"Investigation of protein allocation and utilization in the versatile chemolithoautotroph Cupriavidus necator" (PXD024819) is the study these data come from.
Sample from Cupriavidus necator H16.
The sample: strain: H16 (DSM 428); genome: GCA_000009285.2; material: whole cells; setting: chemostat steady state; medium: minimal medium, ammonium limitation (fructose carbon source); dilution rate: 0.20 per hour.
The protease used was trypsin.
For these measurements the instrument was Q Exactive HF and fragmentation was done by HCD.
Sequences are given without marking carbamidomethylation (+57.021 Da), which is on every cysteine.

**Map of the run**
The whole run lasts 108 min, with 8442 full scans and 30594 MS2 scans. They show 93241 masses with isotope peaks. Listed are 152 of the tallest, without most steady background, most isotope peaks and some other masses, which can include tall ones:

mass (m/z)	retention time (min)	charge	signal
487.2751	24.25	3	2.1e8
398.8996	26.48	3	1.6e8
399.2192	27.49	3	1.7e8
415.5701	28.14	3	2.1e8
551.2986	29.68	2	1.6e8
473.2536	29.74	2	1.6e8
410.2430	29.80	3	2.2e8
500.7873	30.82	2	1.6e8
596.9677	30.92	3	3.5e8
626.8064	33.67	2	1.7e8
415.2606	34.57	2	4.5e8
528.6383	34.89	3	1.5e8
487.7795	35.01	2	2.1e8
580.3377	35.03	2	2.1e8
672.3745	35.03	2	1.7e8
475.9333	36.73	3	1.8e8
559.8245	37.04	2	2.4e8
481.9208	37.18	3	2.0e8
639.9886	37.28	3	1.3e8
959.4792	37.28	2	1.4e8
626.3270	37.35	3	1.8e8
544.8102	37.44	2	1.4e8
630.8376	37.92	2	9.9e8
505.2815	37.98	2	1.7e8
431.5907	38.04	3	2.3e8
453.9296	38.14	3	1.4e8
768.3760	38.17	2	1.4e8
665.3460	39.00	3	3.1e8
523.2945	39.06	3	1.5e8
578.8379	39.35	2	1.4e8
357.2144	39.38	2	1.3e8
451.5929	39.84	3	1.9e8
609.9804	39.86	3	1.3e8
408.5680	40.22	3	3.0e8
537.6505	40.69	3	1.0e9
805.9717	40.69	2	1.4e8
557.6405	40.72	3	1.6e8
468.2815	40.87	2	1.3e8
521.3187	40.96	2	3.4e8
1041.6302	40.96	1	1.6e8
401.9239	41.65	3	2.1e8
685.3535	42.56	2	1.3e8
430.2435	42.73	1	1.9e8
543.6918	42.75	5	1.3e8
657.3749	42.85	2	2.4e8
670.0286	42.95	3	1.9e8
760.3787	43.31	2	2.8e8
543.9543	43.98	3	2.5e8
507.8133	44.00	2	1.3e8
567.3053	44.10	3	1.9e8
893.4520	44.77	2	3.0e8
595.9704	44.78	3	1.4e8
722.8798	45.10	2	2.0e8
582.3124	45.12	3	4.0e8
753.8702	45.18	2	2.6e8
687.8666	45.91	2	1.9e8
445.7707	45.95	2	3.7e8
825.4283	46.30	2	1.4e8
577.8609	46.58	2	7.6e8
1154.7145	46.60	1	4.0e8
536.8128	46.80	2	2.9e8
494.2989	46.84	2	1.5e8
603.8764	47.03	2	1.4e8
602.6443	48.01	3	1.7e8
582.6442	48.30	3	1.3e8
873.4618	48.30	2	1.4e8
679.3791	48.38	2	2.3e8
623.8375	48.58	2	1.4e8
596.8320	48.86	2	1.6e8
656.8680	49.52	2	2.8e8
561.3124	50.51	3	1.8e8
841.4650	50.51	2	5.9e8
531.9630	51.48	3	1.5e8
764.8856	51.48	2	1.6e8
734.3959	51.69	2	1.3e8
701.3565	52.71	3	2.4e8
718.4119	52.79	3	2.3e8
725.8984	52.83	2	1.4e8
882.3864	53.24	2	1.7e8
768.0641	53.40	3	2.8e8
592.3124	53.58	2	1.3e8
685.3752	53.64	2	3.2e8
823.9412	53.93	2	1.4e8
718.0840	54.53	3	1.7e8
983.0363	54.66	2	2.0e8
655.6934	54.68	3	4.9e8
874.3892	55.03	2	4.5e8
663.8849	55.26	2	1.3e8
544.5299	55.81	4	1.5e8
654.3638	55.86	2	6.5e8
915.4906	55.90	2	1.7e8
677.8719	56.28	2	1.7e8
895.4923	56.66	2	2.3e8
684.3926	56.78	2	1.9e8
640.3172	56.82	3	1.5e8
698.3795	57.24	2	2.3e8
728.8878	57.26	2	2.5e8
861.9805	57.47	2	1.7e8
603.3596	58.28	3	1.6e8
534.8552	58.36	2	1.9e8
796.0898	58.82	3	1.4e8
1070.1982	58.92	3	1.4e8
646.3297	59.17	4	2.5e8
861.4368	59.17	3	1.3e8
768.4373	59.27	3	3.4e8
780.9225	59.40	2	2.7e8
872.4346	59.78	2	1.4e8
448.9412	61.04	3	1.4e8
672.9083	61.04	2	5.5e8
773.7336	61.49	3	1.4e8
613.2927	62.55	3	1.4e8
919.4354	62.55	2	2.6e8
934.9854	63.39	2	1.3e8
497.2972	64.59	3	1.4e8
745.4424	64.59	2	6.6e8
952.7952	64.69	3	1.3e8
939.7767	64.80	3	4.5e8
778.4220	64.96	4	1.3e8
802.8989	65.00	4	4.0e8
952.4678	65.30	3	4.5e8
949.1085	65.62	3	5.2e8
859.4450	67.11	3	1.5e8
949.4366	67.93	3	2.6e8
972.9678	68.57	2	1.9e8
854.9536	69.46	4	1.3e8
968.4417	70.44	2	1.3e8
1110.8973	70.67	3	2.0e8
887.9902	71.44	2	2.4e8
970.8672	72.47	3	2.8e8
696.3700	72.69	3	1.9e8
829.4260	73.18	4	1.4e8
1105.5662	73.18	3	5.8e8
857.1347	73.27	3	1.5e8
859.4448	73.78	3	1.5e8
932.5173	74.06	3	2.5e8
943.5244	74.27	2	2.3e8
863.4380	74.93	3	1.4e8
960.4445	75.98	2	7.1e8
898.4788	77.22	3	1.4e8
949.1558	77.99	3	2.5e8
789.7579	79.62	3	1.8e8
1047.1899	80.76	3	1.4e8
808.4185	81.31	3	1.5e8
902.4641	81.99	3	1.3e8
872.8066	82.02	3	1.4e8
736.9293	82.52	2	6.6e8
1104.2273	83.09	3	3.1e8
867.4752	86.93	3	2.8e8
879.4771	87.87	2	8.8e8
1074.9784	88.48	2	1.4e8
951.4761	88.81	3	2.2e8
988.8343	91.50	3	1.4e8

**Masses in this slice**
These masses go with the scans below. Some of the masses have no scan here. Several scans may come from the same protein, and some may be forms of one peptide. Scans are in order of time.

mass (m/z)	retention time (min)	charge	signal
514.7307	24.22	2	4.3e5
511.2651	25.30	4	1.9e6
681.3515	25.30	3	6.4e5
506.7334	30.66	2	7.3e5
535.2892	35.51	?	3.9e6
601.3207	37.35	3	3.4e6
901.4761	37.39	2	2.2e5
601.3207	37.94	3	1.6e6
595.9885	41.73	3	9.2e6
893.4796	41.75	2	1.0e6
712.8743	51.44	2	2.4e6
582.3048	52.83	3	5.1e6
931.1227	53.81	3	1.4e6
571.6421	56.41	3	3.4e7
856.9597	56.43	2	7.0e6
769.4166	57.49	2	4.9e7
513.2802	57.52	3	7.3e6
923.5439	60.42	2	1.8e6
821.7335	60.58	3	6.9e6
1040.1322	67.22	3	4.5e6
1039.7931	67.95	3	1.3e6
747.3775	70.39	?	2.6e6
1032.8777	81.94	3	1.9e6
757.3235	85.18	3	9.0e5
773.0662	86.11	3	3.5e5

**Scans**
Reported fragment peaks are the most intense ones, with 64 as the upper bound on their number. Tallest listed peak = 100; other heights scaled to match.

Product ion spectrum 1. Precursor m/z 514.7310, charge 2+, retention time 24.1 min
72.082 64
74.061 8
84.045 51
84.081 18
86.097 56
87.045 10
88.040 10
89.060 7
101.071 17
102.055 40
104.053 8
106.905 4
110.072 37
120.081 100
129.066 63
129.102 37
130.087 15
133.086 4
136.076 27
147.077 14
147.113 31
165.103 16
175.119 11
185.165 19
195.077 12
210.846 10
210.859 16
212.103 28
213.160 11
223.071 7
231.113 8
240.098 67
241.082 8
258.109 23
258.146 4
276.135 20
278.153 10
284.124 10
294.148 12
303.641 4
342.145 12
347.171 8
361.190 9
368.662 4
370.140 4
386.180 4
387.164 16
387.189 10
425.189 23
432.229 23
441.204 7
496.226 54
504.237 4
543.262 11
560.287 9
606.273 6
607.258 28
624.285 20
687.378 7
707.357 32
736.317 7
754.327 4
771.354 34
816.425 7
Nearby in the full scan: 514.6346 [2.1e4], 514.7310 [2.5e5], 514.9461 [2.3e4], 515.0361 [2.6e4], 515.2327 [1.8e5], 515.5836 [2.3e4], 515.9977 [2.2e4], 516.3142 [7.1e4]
Peaks accounted for: 84.05 = immonium E-H2O | 84.08 = immonium K-NH3 | 101.07 = immonium Q | 102.06 = a1 | 104.05 = immonium M | 120.08 = immonium F | 129.10 = y1-H2O | 130.09 = y1-NH3 | 147.11 = y1 | 240.10 = b2-H2O | 241.08 = b2-NH3 | 258.11 = b2 | 294.15 = y2 | 347.17 = int. FQA | 361.19 = y3-CH4SO | 386.18 = y6(2+) | 387.16 = b3-H2O | 425.19 = y3 | 432.23 = y4-CH4SO | 496.23 = y4 | 560.29 = y5-CH4SO | 607.26 = y5-NH3 | 624.29 = y5 | 707.36 = y6-CH4SO | 754.33 = y6-NH3 | 771.35 = y6
Sequence: EQFQAMM[+15.9949]K [80%] or EQFQAM[+15.9949]MK [20%]
Source protein: peptidylprolyl isomerase (H16_A1514, Q0KBH5)

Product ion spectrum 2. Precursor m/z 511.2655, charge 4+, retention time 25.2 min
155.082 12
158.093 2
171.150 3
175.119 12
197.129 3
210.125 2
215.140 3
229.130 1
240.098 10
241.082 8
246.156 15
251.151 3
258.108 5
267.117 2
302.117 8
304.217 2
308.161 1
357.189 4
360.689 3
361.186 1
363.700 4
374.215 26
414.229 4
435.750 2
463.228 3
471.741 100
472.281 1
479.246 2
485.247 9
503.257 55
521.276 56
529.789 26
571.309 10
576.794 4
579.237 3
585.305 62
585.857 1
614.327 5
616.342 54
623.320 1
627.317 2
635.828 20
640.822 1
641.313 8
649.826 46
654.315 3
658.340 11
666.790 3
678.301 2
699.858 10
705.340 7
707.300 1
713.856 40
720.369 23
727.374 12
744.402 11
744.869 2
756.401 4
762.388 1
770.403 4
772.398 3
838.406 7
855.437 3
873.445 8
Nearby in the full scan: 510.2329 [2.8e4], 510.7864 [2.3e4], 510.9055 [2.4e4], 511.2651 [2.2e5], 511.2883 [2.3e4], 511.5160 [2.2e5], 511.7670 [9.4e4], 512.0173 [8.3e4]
Peaks accounted for: 158.09 = y1-NH3 | 175.12 = y1 | 197.13 = int. LT-H2O | 215.14 = int. LT | 229.13 = y2-NH3 | 240.10 = int. QE-H2O | 246.16 = y2 | 258.11 = int. QE | 357.19 = y3-NH3 | 363.70 = y6-H2O(2+) | 374.22 = y3 | 414.23 = b7(2+) | 463.23 = b8-NH3(2+) | 471.74 = b8(2+) | 485.25 = y4-H2O | 503.26 = y4 | 521.28 = b9(2+) | 576.79 = b10-NH3(2+) | 585.31 = b10(2+) | 616.34 = y5 | 623.32 = b16(3+) | 640.82 = b11-H2O(2+) | 641.31 = b11-NH3(2+) | 649.83 = b11(2+) | 705.34 = b12-NH3(2+) | 713.86 = b12(2+) | 727.37 = y6-NH3 | 744.40 = y6 | 770.40 = b13(2+) | 855.44 = y7-H2O | 873.45 = y7
Sequence: RGLTQRDDVQEQLEQAR [99%]
Source protein: peptidylprolyl isomerase (H16_A1514, Q0KBH5)

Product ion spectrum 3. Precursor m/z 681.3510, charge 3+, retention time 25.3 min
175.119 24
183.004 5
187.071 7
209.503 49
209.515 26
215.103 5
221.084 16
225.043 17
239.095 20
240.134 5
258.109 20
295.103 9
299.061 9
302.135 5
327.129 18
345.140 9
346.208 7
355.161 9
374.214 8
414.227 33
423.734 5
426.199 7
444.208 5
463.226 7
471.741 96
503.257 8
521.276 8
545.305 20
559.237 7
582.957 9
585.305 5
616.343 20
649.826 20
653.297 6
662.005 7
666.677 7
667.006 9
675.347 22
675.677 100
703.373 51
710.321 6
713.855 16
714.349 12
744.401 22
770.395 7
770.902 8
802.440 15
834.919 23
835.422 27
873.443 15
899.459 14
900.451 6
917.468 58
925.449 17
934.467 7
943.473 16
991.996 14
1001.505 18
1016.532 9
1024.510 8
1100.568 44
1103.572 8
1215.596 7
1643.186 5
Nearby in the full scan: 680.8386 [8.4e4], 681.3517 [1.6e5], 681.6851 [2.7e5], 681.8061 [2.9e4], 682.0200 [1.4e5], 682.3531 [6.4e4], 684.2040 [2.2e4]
The same neutral mass as scan 2, in a different charge state and at about the same time. The peaks in common include scan 2's b12(2+), b13(2+), y1, y3, y4, y5, y6 and y7.
Peaks accounted for: 175.12 = y1 | 215.10 = int. DV | 374.21 = y3 | 414.23 = b7(2+) | 463.23 = b8-NH3(2+) | 471.74 = b8(2+) | 503.26 = y4 | 521.28 = b9(2+) | 585.31 = b10(2+) | 616.34 = y5 | 649.83 = b11(2+) | 675.35 = prec-H2O(3+) | 675.68 = prec-NH3(3+) | 713.86 = b12(2+) | 744.40 = y6 | 770.40 = b13(2+) | 770.90 = b13(2+) iso1 | 834.92 = b14(2+) | 835.42 = b14(2+) iso1 | 873.44 = y7 | 925.45 = b8-NH3 | 934.47 = b16(2+) | 943.47 = y16(2+) | 1001.51 = y8 | 1024.51 = b9-NH3 | 1100.57 = y9 | 1215.60 = y10
Sequence: RGLTQRDDVQEQLEQAR [99%]
Source protein: peptidylprolyl isomerase (H16_A1514, Q0KBH5)
Probably mixed in: ADASVDVSAGAAAGAK/2 at m/z 680.84, with 187.07 = b2 | 258.11 = b3 | 345.14 = b4 | 346.21 = y4 | 444.21 = b5 | 545.31 = y7 | 559.24 = b6 | 703.37 = y9 | 802.44 = y10 | 917.47 = y11 | 1016.53 = y12 | 1103.57 = y13

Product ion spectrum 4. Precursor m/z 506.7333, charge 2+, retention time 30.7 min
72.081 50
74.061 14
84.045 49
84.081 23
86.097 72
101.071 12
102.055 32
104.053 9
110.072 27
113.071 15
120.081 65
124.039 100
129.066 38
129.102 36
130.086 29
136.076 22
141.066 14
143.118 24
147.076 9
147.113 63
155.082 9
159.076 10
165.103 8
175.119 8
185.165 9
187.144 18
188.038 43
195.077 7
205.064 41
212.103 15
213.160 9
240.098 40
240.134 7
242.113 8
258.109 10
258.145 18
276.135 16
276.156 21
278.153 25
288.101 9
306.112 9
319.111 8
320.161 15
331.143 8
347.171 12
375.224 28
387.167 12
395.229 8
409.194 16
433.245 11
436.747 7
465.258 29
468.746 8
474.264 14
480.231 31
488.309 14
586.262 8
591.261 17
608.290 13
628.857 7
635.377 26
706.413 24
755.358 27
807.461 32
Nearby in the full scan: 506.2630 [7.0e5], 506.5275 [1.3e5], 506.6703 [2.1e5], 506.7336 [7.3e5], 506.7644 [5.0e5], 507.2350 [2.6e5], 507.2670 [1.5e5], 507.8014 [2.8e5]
Peaks accounted for: 84.05 = immonium E-H2O | 84.08 = immonium K-NH3 | 101.07 = immonium Q | 102.06 = a1 | 104.05 = immonium M | 120.08 = immonium F | 129.10 = y1-H2O | 130.09 = y1-NH3 | 147.11 = y1 | 240.10 = b2-H2O | 258.11 = b2 | 278.15 = y2 | 331.14 = int. QAM | 347.17 = int. FQA | 387.17 = b3-H2O | 409.19 = y3 | 480.23 = y4 | 586.26 = b5-H2O | 591.26 = y5-NH3 | 608.29 = y5 | 755.36 = y6
Sequence: EQFQAMMK [99%]
Source protein: peptidylprolyl isomerase (H16_A1514, Q0KBH5)
Probably mixed in: GM[+15.9949]TAFIVEK/2 at m/z 506.26, with 205.06 = b2 | 276.16 = y2 | 306.11 = b3 | 375.22 = y3 | 488.31 = y4 | 635.38 = y5 | 706.41 = y6 | 807.46 = y7

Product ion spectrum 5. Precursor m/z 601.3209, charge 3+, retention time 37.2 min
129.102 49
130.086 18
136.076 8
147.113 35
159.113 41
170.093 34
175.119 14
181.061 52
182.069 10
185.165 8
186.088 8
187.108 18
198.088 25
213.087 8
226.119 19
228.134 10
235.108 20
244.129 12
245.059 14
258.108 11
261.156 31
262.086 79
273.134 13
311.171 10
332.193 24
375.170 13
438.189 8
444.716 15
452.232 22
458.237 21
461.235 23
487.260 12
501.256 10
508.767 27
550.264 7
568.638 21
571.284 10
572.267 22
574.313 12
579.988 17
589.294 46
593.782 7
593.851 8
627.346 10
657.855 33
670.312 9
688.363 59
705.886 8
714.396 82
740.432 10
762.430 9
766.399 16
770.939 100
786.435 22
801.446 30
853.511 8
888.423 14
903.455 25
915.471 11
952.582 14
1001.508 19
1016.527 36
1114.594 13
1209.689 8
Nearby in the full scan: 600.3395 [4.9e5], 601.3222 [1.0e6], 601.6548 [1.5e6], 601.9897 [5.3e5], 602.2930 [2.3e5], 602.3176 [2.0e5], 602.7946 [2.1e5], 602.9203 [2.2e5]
Peaks accounted for: 129.10 = y1-H2O | 130.09 = y1-NH3 | 147.11 = y1 | 186.09 = int. AN | 198.09 = b2-CH4SO | 228.13 = int. VQ | 244.13 = y2-NH3 | 245.06 = b2-NH3 | 258.11 = int. QE | 261.16 = y2 | 262.09 = b2 | 311.17 = b3-CH4SO | 332.19 = y3 | 375.17 = b3 | 444.72 = b7(2+) | 461.24 = y4 | 501.26 = b8(2+) | 571.28 = y5-H2O | 572.27 = y5-NH3 | 579.99 = prec-CH4SO(3+) | 589.29 = y5 | 657.86 = y11(2+) | 688.36 = y6 | 705.89 = y12-NH3(2+) | 714.40 = y12(2+) | 762.43 = y13-NH3(2+) | 770.94 = y13(2+) | 801.45 = y7 | 888.42 = b7 | 1001.51 = b8 | 1114.59 = b9
Sequence: NM[+15.9949]LIDRELLVQEANK [99%]
Source protein: peptidylprolyl isomerase (H16_A1514, Q0KBH5)

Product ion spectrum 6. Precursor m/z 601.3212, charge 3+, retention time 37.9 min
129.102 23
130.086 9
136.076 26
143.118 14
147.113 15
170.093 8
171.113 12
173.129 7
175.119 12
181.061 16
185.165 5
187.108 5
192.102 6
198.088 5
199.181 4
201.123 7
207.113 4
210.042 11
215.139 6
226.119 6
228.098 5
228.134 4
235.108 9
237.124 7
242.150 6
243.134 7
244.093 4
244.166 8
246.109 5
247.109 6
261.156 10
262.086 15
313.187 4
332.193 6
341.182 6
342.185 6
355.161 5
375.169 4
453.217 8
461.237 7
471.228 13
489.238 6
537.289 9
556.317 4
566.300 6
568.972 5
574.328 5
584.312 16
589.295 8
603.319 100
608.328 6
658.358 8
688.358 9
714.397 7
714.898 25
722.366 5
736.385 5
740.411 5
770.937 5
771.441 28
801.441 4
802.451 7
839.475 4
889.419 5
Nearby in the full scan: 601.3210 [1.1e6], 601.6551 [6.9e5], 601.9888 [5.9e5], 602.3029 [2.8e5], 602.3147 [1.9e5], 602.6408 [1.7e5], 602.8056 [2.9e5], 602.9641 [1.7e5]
Same precursor as scan 5. Recurring here: that scan's y2, y3, y4, y5, y6, y7, y12(2+) and y13(2+).
Peaks accounted for: 129.10 = y1-H2O | 130.09 = y1-NH3 | 147.11 = y1 | 198.09 = b2-CH4SO | 261.16 = y2 | 262.09 = b2 | 332.19 = y3 | 375.17 = b3 | 461.24 = y4 | 471.23 = b4-NH3 | 589.30 = y5 | 688.36 = y6 | 714.40 = y12(2+) | 770.94 = y13(2+) | 801.44 = y7
Sequence: NM[+15.9949]LIDRELLVQEANK [99%]
Source protein: peptidylprolyl isomerase (H16_A1514, Q0KBH5)

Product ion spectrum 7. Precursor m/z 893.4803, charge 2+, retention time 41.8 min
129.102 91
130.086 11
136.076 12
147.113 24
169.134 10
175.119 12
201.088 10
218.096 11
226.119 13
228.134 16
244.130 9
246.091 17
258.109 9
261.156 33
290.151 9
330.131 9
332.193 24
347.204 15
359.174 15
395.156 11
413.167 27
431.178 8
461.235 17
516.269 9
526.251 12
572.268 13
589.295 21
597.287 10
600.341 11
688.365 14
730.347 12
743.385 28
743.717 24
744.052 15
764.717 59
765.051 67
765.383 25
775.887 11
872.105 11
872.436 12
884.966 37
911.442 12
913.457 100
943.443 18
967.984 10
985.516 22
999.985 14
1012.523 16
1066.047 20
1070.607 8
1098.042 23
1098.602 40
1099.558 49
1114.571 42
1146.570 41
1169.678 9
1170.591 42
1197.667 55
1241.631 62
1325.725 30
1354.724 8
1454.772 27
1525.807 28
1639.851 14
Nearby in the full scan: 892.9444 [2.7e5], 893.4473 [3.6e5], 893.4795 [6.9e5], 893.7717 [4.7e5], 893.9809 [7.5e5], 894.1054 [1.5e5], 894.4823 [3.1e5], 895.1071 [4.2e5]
Compared with scan 5, the neutral mass is about 15.99 Da lighter. Shared peaks include that scan's y1, y2, y3, y4, y5 and y6. Shifted by that mass: that scan's b2 to 246.09, b3 to 359.17, b7 to 872.44, b8 to 985.52, b9 to 1098.60.
Peaks accounted for: 129.10 = y1-H2O | 130.09 = y1-NH3 | 147.11 = y1 | 218.10 = a2 | 244.13 = y2-NH3 | 246.09 = b2 | 261.16 = y2 | 332.19 = y3 | 359.17 = b3 | 461.24 = y4 | 572.27 = y5-NH3 | 589.30 = y5 | 600.34 = y10(2+) | 688.37 = y6 | 743.39 = b6 | 872.44 = b7 | 884.97 = prec-NH3(2+) | 985.52 = b8 | 1070.61 = a9 | 1098.60 = b9 | 1169.68 = a10 | 1197.67 = b10 | 1325.73 = b11 | 1454.77 = b12 | 1525.81 = b13 | 1639.85 = b14
Sequence: NMLIDRELLVQEANK [99%]
Source protein: peptidylprolyl isomerase (H16_A1514, Q0KBH5)

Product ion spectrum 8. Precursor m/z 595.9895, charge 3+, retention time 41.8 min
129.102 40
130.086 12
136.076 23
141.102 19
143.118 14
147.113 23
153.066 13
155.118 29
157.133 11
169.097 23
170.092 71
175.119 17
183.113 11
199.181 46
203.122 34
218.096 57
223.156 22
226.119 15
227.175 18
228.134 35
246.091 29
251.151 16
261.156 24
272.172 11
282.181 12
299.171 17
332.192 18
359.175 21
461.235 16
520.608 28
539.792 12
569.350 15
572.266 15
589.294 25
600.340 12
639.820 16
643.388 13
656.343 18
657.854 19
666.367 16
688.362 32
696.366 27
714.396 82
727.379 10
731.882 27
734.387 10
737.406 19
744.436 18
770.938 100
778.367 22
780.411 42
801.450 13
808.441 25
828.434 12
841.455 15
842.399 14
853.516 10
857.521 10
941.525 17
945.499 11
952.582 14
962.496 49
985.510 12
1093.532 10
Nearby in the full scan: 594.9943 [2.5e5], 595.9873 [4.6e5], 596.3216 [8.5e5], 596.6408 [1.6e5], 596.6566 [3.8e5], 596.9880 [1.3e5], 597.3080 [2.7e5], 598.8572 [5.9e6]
The same neutral mass as scan 7, at another charge and at about the same time. The peaks in common include scan 7's b8, y1, y2, y3, y4, y5, y6 and y10(2+).
Peaks accounted for: 129.10 = y1-H2O | 130.09 = y1-NH3 | 147.11 = y1 | 218.10 = a2 | 246.09 = b2 | 261.16 = y2 | 332.19 = y3 | 359.18 = b3 | 461.24 = y4 | 572.27 = y5-NH3 | 589.29 = y5 | 600.34 = y10(2+) | 657.85 = y11(2+) | 688.36 = y6 | 714.40 = y12(2+) | 770.94 = y13(2+) | 801.45 = y7 | 985.51 = b8
Sequence: NMLIDRELLVQEANK [99%]
Source protein: peptidylprolyl isomerase (H16_A1514, Q0KBH5)
Probably mixed in: LLPALFDAHAAGSLHPR/3 at m/z 596.00, with 175.12 = y1 | 227.18 = b2 | 272.17 = y2 | 666.37 = y6 | 737.41 = y7 | 808.44 = y8 | 945.50 = y9

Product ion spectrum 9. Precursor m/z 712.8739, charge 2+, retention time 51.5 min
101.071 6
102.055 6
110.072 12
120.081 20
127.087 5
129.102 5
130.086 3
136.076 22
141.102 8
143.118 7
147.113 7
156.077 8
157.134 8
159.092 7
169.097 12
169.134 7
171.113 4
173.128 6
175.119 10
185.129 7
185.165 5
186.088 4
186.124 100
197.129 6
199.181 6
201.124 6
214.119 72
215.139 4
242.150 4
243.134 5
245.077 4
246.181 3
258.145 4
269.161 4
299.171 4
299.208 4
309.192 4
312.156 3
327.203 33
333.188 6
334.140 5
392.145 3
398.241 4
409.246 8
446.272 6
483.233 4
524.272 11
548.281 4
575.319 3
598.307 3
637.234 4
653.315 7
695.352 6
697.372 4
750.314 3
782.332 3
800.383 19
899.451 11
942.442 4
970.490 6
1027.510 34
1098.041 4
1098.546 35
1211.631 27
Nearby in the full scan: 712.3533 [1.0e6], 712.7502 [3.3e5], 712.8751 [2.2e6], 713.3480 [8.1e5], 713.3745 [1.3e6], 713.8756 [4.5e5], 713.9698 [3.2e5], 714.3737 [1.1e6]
Peaks accounted for: 102.06 = immonium E | 120.08 = immonium F | 129.10 = y1-H2O | 130.09 = y1-NH3 | 136.08 = immonium Y | 143.12 = int. AV-CO | 147.11 = y1 | 157.13 = int. LA-CO | 171.11 = int. AV | 185.13 = int. LA | 186.12 = a2 | 214.12 = b2 | 242.15 = int. LAG | 245.08 = int. ED | 246.18 = y2 | 299.17 = int. AGAV | 299.21 = a3 | 309.19 = b3-H2O | 327.20 = b3 | 392.15 = int. FED | 398.24 = b4 | 409.25 = y3 | 524.27 = y4 | 653.32 = y5 | 800.38 = y6 | 899.45 = y7 | 970.49 = y8 | 1027.51 = y9 | 1098.55 = y10 | 1211.63 = y11
Sequence: NVLAGAVFEDYVK [99%]
Source protein: peptidylprolyl isomerase (H16_A1514, Q0KBH5)

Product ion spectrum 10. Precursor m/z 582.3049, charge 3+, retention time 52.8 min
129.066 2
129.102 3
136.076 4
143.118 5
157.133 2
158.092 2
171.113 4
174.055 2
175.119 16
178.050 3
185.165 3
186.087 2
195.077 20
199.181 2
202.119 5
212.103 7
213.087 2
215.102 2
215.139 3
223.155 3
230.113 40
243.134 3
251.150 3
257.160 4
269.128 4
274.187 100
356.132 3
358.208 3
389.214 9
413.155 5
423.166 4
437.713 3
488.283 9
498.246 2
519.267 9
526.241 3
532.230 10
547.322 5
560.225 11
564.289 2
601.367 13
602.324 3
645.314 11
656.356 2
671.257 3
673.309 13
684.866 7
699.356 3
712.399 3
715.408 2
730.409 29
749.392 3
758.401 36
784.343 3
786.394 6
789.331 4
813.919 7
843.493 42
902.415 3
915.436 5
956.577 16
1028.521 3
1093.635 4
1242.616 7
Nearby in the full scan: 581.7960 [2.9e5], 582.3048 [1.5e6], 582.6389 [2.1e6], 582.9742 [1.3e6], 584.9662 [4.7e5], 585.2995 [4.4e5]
Peaks accounted for: 158.09 = y1-NH3 | 175.12 = y1 | 202.12 = a2 | 212.10 = b2-H2O | 213.09 = b2-NH3 | 215.10 = int. VD | 215.14 = int. IE-CO | 223.16 = int. HI-CO | 230.11 = b2 | 243.13 = int. IE | 251.15 = int. HI | 257.16 = y2-NH3 | 274.19 = y2 | 389.21 = y3 | 413.16 = int. GW[+31.9898]H | 423.17 = int. FGW[+31.9898] | 488.28 = y4 | 526.24 = int. GW[+31.9898]HI | 547.32 = y9(2+) | 560.23 = int. FGW[+31.9898]H | 601.37 = y5 | 656.36 = y10(2+) | 684.87 = y11(2+) | 712.40 = y6-H2O | 730.41 = y6 | 749.39 = y12-H2O(2+) | 758.40 = y12(2+) | 789.33 = b6 | 813.92 = y13-NH3(2+) | 843.49 = y7 | 902.42 = b7 | 956.58 = y8 | 1093.64 = y9
Sequence: TQFGW[+31.9898]HIIELVDVR [90%]
Source protein: peptidylprolyl isomerase (H16_A1514, Q0KBH5)

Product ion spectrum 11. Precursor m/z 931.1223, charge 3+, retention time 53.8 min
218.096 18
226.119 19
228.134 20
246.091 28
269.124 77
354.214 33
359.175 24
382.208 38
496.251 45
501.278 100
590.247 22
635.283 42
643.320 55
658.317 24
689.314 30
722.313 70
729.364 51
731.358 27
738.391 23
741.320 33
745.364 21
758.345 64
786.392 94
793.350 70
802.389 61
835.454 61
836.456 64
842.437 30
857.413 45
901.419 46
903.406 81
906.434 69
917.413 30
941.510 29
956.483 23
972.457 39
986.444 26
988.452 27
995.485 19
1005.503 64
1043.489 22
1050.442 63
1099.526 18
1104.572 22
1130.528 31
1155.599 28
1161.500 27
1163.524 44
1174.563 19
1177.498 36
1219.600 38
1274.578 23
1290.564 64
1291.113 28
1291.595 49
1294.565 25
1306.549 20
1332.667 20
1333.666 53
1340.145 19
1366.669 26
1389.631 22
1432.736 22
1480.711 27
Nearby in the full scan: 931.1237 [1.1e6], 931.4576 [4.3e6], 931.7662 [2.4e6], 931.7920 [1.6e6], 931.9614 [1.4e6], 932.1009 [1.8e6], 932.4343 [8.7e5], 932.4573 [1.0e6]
Peaks accounted for: 731.36 = y5 | 903.41 = y7 | 986.44 = y8-CH4SO | 995.49 = y16(2+) | 1050.44 = y8 | 1099.53 = y9-CH4SO | 1155.60 = b10 | 1163.52 = y9 | 1291.11 = y21(2+) | 1294.57 = y10
Sequence: IPSFEEVKPQLTQMLM[+15.9949]GDQNWQR [90%]
Source protein: peptidylprolyl isomerase (H16_A1514, Q0KBH5)
Probably mixed in: NMITGAAQM[+15.9949]DGAILVCSAADGPMPQTR/3 at m/z 931.43, with 246.09 = b2 | 359.18 = b3 | 501.28 = y4 | 786.39 = y7 | 901.42 = y8 | 972.46 = y9 | 1043.49 = y10 | 1130.53 = y11 | 1177.50 = b12 | 1290.56 = y12 | 1389.63 = y13

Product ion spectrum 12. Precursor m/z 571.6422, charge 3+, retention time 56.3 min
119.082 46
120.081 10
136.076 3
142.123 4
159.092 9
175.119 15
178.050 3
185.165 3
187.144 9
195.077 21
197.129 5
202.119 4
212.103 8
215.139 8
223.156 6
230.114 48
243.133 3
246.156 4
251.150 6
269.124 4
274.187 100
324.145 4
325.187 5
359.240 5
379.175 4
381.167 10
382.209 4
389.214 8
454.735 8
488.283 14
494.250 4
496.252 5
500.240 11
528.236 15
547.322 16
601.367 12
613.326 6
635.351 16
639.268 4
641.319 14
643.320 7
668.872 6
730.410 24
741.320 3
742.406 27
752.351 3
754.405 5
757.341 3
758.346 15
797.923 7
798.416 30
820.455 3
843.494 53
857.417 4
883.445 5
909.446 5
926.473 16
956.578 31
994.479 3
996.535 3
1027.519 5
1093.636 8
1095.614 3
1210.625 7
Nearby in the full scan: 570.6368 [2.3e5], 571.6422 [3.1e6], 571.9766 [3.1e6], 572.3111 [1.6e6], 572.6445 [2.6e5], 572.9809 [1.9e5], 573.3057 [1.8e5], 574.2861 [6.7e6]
Compared with scan 10, this peptide measures about 31.99 Da lighter. The peaks in common include that scan's y3, y4, y5, y6, y7, y8, y9 and y9(2+). Moved by the same mass, divided by the ion's charge: that scan's b6 to 757.34, y11(2+) to 668.87, y12(2+) to 742.41.
Peaks accounted for: 120.08 = immonium F | 159.09 = immonium W | 175.12 = y1 | 202.12 = a2 | 212.10 = b2-H2O | 215.14 = int. IE-CO | 223.16 = int. HI-CO | 230.11 = b2 | 243.13 = int. IE | 251.15 = int. HI | 274.19 = y2 | 324.15 = int. WH | 379.18 = b6(2+) | 381.17 = int. GWH | 389.21 = y3 | 488.28 = y4 | 494.25 = int. GWHI | 528.24 = int. FGWH | 547.32 = y9(2+) | 601.37 = y5 | 613.33 = b10(2+) | 668.87 = y11(2+) | 730.41 = y6 | 742.41 = y12(2+) | 757.34 = b6 | 797.92 = y13-NH3(2+) | 843.49 = y7 | 956.58 = y8 | 1093.64 = y9
Sequence: TQFGWHIIELVDVR [99%]
Source protein: peptidylprolyl isomerase (H16_A1514, Q0KBH5)

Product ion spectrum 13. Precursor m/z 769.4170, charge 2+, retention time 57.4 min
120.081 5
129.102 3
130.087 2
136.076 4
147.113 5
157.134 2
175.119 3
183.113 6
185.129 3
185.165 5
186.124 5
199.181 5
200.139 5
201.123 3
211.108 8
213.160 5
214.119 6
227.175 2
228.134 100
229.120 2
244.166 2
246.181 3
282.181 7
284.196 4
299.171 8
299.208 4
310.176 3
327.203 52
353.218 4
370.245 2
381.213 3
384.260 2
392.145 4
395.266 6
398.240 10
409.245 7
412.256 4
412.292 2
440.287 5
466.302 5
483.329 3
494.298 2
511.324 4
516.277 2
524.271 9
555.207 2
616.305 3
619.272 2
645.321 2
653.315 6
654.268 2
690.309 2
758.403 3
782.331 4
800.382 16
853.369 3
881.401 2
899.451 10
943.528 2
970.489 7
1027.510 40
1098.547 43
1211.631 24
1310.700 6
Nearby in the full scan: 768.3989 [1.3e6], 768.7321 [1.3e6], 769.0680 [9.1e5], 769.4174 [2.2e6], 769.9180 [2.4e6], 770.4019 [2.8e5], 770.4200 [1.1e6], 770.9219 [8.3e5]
Compared with scan 9, this peptide measures about 113.09 Da heavier. The peaks in common include that scan's y4, y5, y6, y7, y8, y9, y10 and y11. Shifted by that mass: scan 9's b2 to 327.20 (b3 here), b3 to 440.29 (b4 here), b4 to 511.32 (b5 here).
Peaks accounted for: 120.08 = immonium F | 129.10 = y1-H2O | 130.09 = y1-NH3 | 136.08 = immonium Y | 147.11 = y1 | 157.13 = int. LA-CO | 185.13 = int. LA | 185.17 = int. VL-CO | 186.12 = int. NV-CO | 200.14 = a2 | 211.11 = b2-NH3 | 213.16 = int. VL | 214.12 = int. NV | 228.13 = b2 | 246.18 = y2 | 284.20 = int. VLA | 299.17 = int. AGAV | 299.21 = a3 | 310.18 = b3-NH3 | 327.20 = b3 | 392.15 = int. FED | 398.24 = int. NVLA | 409.25 = y3 | 412.29 = a4 | 440.29 = b4 | 483.33 = a5 | 494.30 = b5-NH3 | 511.32 = b5 | 524.27 = y4 | 555.21 = int. FEDY | 653.32 = y5 | 800.38 = y6 | 899.45 = y7 | 970.49 = y8 | 1027.51 = y9 | 1098.55 = y10 | 1211.63 = y11 | 1310.70 = y12
Sequence: LNVLAGAVFEDYVK [99%]
Source protein: peptidylprolyl isomerase (H16_A1514, Q0KBH5)

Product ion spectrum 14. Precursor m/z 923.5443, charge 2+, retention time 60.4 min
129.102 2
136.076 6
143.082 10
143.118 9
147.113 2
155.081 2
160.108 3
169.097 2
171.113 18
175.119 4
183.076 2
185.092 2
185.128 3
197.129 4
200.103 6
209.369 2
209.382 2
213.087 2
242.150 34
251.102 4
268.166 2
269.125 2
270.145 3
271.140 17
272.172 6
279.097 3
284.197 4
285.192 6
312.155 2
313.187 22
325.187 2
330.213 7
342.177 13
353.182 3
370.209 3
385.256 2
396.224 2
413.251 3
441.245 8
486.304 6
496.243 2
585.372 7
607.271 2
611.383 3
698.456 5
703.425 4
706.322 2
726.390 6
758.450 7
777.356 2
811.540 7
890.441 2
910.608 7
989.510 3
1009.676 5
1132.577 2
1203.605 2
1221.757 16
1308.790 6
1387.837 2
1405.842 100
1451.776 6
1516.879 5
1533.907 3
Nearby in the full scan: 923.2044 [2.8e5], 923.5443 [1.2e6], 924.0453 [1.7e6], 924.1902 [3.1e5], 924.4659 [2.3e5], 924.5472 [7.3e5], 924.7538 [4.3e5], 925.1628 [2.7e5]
Peaks accounted for: 143.08 = int. AA | 143.12 = a2 | 171.11 = b2 | 175.12 = y1 | 185.09 = int. PS | 200.10 = int. AQ | 213.09 = int. PD | 242.15 = b3 | 271.14 = int. AAQ | 272.17 = y2 | 285.19 = a4 | 312.16 = int. PDV | 313.19 = b4 | 370.21 = int. VAAQ | 385.26 = y3 | 413.25 = a5 | 441.25 = b5 | 486.30 = y4 | 496.24 = int. PSPDV | 585.37 = y5 | 611.38 = y11(2+) | 698.46 = y6 | 703.43 = y13(2+) | 758.45 = y14-H2O(2+) | 811.54 = y7 | 910.61 = y8 | 1009.68 = y9 | 1221.76 = y11 | 1308.79 = y12 | 1387.84 = y13-H2O | 1405.84 = y13 | 1516.88 = y14-NH3 | 1533.91 = y14
Sequence: AVAAQPSPDVVLLVTLPR [99%]
Source protein: DNA polymerase III subunit delta (holA, Q0K709)

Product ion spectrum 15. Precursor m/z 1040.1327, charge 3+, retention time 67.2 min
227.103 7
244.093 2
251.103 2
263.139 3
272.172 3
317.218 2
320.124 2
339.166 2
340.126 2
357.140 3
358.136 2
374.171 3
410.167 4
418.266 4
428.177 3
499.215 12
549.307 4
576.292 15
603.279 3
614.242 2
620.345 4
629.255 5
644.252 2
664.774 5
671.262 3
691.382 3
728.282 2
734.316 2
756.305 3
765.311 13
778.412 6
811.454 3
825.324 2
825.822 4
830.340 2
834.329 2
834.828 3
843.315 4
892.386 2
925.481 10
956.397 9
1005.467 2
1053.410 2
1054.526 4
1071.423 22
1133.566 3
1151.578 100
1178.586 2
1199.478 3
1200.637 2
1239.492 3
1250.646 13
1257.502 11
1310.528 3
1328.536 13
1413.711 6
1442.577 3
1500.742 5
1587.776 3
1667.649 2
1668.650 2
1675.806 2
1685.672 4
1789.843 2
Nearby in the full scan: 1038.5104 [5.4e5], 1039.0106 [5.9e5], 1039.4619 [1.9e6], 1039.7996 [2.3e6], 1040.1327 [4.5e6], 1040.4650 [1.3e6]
Peaks accounted for: 227.10 = int. PE | 244.09 = int. AN[+0.9840]G | 251.10 = int. SY | 263.14 = int. YV | 317.22 = y3 | 357.14 = b4 | 374.17 = int. PEF | 410.17 = b5-H2O | 418.27 = y4 | 428.18 = b5 | 499.22 = b6 | 549.31 = y5 | 576.29 = y11(2+) | 603.28 = int. PEFSAA | 614.24 = b7 | 620.35 = y6 | 671.26 = b8 | 691.38 = y7 | 728.28 = b9 | 778.41 = y8 | 843.32 = b10 | 925.48 = y9 | 956.40 = b11 | 1053.41 = b12-H2O | 1054.53 = y10 | 1071.42 = b12 | 1133.57 = y11-H2O | 1151.58 = y11 | 1239.49 = b13-H2O | 1250.65 = y12 | 1257.50 = b13 | 1310.53 = b14-H2O | 1328.54 = b14 | 1413.71 = y13 | 1442.58 = b15 | 1500.74 = y14 | 1587.78 = y15 | 1685.67 = b18-H2O
Sequence: DPGSAAN[+0.9840]GGDLDWANSSSYVPEFSAAMTGLK at M+2 [90%]
Source protein: peptidylprolyl isomerase (H16_A1514, Q0KBH5)

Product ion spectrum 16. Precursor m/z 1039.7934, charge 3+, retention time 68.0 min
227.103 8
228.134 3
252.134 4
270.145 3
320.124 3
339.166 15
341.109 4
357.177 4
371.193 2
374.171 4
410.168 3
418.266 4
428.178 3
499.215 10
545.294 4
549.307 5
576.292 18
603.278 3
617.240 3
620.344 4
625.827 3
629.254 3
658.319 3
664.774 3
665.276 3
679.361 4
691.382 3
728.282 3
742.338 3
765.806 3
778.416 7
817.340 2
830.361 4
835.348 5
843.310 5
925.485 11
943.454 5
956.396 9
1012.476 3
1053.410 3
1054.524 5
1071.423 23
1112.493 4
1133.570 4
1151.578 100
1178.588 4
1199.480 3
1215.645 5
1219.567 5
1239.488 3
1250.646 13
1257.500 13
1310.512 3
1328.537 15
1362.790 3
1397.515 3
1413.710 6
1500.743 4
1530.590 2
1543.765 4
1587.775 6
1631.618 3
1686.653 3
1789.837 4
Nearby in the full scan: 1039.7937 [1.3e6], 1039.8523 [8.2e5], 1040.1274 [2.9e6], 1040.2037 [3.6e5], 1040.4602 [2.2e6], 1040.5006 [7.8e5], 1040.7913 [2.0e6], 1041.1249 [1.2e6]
Peaks accounted for: 227.10 = int. PE | 374.17 = int. PEF | 410.17 = b5-H2O | 418.27 = y4 | 428.18 = b5 | 499.22 = b6 | 549.31 = y5 | 576.29 = y11(2+) | 603.28 = int. PEFSAA | 620.34 = y6 | 625.83 = y12(2+) | 691.38 = y7 | 728.28 = b9 | 778.42 = y8 | 843.31 = b10 | 925.49 = y9 | 956.40 = b11 | 1053.41 = b12-H2O | 1054.52 = y10 | 1071.42 = b12 | 1133.57 = y11-H2O | 1151.58 = y11 | 1239.49 = b13-H2O | 1250.65 = y12 | 1257.50 = b13 | 1328.54 = b14 | 1413.71 = y13 | 1500.74 = y14 | 1530.59 = b16 | 1587.78 = y15 | 1686.65 = b18-H2O | 1789.84 = y17
Sequence: DPGSAAN[+0.9840]GGDLDWAN[+0.9840]SSSYVPEFSAAMTGLK [90%]
Source protein: peptidylprolyl isomerase (H16_A1514, Q0KBH5)

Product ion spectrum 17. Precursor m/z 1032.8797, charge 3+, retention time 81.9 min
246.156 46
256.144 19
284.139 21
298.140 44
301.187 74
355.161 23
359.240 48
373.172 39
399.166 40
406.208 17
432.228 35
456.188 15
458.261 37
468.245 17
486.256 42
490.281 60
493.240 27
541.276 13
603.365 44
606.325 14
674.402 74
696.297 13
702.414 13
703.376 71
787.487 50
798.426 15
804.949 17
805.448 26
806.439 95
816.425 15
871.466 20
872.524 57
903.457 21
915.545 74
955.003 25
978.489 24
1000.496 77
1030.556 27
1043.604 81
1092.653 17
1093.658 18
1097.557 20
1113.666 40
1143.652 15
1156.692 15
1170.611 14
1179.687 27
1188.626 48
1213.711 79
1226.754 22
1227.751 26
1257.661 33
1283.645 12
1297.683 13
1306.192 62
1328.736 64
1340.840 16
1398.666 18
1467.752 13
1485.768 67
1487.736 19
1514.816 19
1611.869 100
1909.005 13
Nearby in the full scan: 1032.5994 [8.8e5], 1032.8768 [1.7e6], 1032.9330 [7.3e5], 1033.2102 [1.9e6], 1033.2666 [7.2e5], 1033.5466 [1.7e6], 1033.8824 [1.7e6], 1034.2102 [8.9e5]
Peaks accounted for: 246.16 = y2 | 256.14 = int. PW-CO | 284.14 = int. PW | 298.14 = int. PAE | 355.16 = b4-H2O | 359.24 = y3 | 373.17 = b4 | 399.17 = int. PWD | 406.21 = int. PPPGG | 456.19 = int. PWDG | 458.26 = a5 | 468.25 = b5-H2O | 486.26 = b5 | 490.28 = y4 | 493.24 = int. PPPGGS | 603.37 = y5 | 674.40 = y6 | 696.30 = int. PAEPWD | 787.49 = y7 | 806.44 = y14(2+) | 816.43 = b9-H2O | 915.55 = y8 | 955.00 = y17(2+) | 978.49 = b11 | 1043.60 = y9 | 1156.69 = y10 | 1170.61 = b13-H2O | 1188.63 = b13 | 1213.71 = y11 | 1257.66 = y24(2+) | 1297.68 = y25-NH3(2+) | 1306.19 = y25(2+) | 1328.74 = y12 | 1467.75 = b16-H2O | 1485.77 = b16 | 1514.82 = y13 | 1611.87 = y14 | 1909.01 = y17
Sequence: GLSDLPPPGGSPLPAEPWDGLQQLALMIAR [99%]
Source protein: DNA polymerase III subunit delta (holA, Q0K709)
Probably mixed in: ENQVGQVTGLAWTEVGGDLLTIEAAIMPGK/3 at m/z 1033.20, with 301.19 = y3 | 432.23 = y4 | 1030.56 = y10 | 1097.56 = b11 | 1143.65 = y11 | 1283.65 = b12

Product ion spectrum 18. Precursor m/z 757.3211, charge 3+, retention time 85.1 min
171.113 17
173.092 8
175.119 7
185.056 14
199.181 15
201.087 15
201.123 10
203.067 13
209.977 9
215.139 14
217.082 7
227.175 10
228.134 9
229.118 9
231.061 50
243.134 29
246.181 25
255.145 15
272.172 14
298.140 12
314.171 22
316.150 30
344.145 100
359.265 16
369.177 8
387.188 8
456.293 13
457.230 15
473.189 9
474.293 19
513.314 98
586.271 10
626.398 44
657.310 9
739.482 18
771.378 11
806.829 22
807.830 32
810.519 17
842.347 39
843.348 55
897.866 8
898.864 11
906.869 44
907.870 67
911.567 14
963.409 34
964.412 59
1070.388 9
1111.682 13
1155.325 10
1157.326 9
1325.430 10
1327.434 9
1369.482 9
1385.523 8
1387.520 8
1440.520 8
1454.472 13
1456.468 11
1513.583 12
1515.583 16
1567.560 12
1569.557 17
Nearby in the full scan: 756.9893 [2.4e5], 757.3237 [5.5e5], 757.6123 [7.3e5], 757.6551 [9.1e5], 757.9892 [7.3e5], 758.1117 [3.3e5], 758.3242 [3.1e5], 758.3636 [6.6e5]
Peaks accounted for: nothing assigned
Sequence: no reliable match

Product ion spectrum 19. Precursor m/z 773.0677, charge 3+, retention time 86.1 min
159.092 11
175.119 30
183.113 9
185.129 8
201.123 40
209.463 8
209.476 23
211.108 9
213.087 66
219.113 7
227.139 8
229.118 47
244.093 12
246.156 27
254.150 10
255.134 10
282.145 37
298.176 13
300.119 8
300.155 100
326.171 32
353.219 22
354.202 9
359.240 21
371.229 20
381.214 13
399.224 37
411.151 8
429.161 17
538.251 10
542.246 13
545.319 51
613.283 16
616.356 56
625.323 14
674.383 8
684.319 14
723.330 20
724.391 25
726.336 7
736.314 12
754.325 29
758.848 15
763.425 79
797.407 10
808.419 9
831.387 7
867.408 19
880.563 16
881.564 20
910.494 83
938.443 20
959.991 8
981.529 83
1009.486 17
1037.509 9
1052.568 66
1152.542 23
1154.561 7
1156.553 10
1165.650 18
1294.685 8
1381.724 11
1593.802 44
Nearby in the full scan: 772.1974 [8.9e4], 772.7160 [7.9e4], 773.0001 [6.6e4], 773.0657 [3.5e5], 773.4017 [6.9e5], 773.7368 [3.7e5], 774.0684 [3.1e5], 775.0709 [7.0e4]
Peaks accounted for: 159.09 = immonium W | 175.12 = y1 | 185.13 = int. LA | 201.12 = a2 | 211.11 = b2-H2O | 213.09 = int. PD | 219.11 = int. AF | 229.12 = b2 | 246.16 = y2 | 282.15 = b3-H2O | 300.12 = int. PDS | 300.16 = b3 | 326.17 = int. PDI | 359.24 = y3 | 371.23 = a4 | 381.21 = b4-H2O | 399.22 = b4 | 429.16 = int. PDSE | 538.25 = int. PDIPD | 542.25 = int. PDSEL | 545.32 = y4 | 613.28 = int. PDSELA | 616.36 = y5 | 724.39 = b7 | 763.43 = y6 | 797.41 = y14(2+) | 910.49 = y7 | 959.99 = y17(2+) | 981.53 = y8 | 1052.57 = y9 | 1152.54 = b11 | 1165.65 = y10 | 1294.69 = y11 | 1381.72 = y12 | 1593.80 = y14
Sequence: EVAVPDIPDSELAAFFAWLAR [99%]
Source protein: 3-keto-5-aminohexanoate cleavage protein (H16_B1651, Q0K0N8)

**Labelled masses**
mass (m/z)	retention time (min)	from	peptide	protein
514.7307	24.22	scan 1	EQFQAMM[+15.9949]K (site uncertain)	peptidylprolyl isomerase (Q0KBH5)
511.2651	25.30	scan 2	RGLTQRDDVQEQLEQAR	peptidylprolyl isomerase (Q0KBH5)
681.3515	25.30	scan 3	RGLTQRDDVQEQLEQAR	peptidylprolyl isomerase (Q0KBH5)
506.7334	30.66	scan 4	EQFQAMMK	peptidylprolyl isomerase (Q0KBH5)
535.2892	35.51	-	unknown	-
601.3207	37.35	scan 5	NM[+15.9949]LIDRELLVQEANK	peptidylprolyl isomerase (Q0KBH5)
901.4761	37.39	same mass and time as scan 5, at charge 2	NM[+15.9949]LIDRELLVQEANK	peptidylprolyl isomerase (Q0KBH5)
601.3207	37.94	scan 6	NM[+15.9949]LIDRELLVQEANK	peptidylprolyl isomerase (Q0KBH5)
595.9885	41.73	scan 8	NMLIDRELLVQEANK	peptidylprolyl isomerase (Q0KBH5)
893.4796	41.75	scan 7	NMLIDRELLVQEANK	peptidylprolyl isomerase (Q0KBH5)
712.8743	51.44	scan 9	NVLAGAVFEDYVK	peptidylprolyl isomerase (Q0KBH5)
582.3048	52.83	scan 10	TQFGW[+31.9898]HIIELVDVR	peptidylprolyl isomerase (Q0KBH5)
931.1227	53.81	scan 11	IPSFEEVKPQLTQMLM[+15.9949]GDQNWQR	peptidylprolyl isomerase (Q0KBH5)
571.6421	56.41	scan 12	TQFGWHIIELVDVR	peptidylprolyl isomerase (Q0KBH5)
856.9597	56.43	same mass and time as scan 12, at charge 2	TQFGWHIIELVDVR	peptidylprolyl isomerase (Q0KBH5)
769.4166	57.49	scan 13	LNVLAGAVFEDYVK	peptidylprolyl isomerase (Q0KBH5)
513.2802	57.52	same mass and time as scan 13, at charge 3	LNVLAGAVFEDYVK	peptidylprolyl isomerase (Q0KBH5)
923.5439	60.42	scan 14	AVAAQPSPDVVLLVTLPR	holA
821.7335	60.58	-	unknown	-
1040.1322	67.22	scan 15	DPGSAAN[+0.9840]GGDLDWANSSSYVPEFSAAMTGLK at M+2	peptidylprolyl isomerase (Q0KBH5)
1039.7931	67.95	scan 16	DPGSAAN[+0.9840]GGDLDWAN[+0.9840]SSSYVPEFSAAMTGLK	peptidylprolyl isomerase (Q0KBH5)
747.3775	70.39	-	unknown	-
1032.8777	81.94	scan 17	GLSDLPPPGGSPLPAEPWDGLQQLALMIAR	holA
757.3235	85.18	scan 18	unknown	-
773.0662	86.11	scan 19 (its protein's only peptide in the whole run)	EVAVPDIPDSELAAFFAWLAR	3-keto-5-aminohexanoate cleavage protein (Q0K0N8) (rests on one peptide)

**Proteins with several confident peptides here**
- Scans 1, 2, 3, 4, 5, 6, 7, 8, 9, 10, 11, 12, 13, 15 and 16: 8 peptides of peptidylprolyl isomerase (H16_A1514, Q0KBH5). These scans cover residues 60-105, 167-197, 208-221 and 225-255 of its 264 residues.
- Scans 14 and 17: 2 peptides of DNA polymerase III subunit delta (holA, Q0K709). These scans cover residues 102-119 and 323-352 of its 352 residues.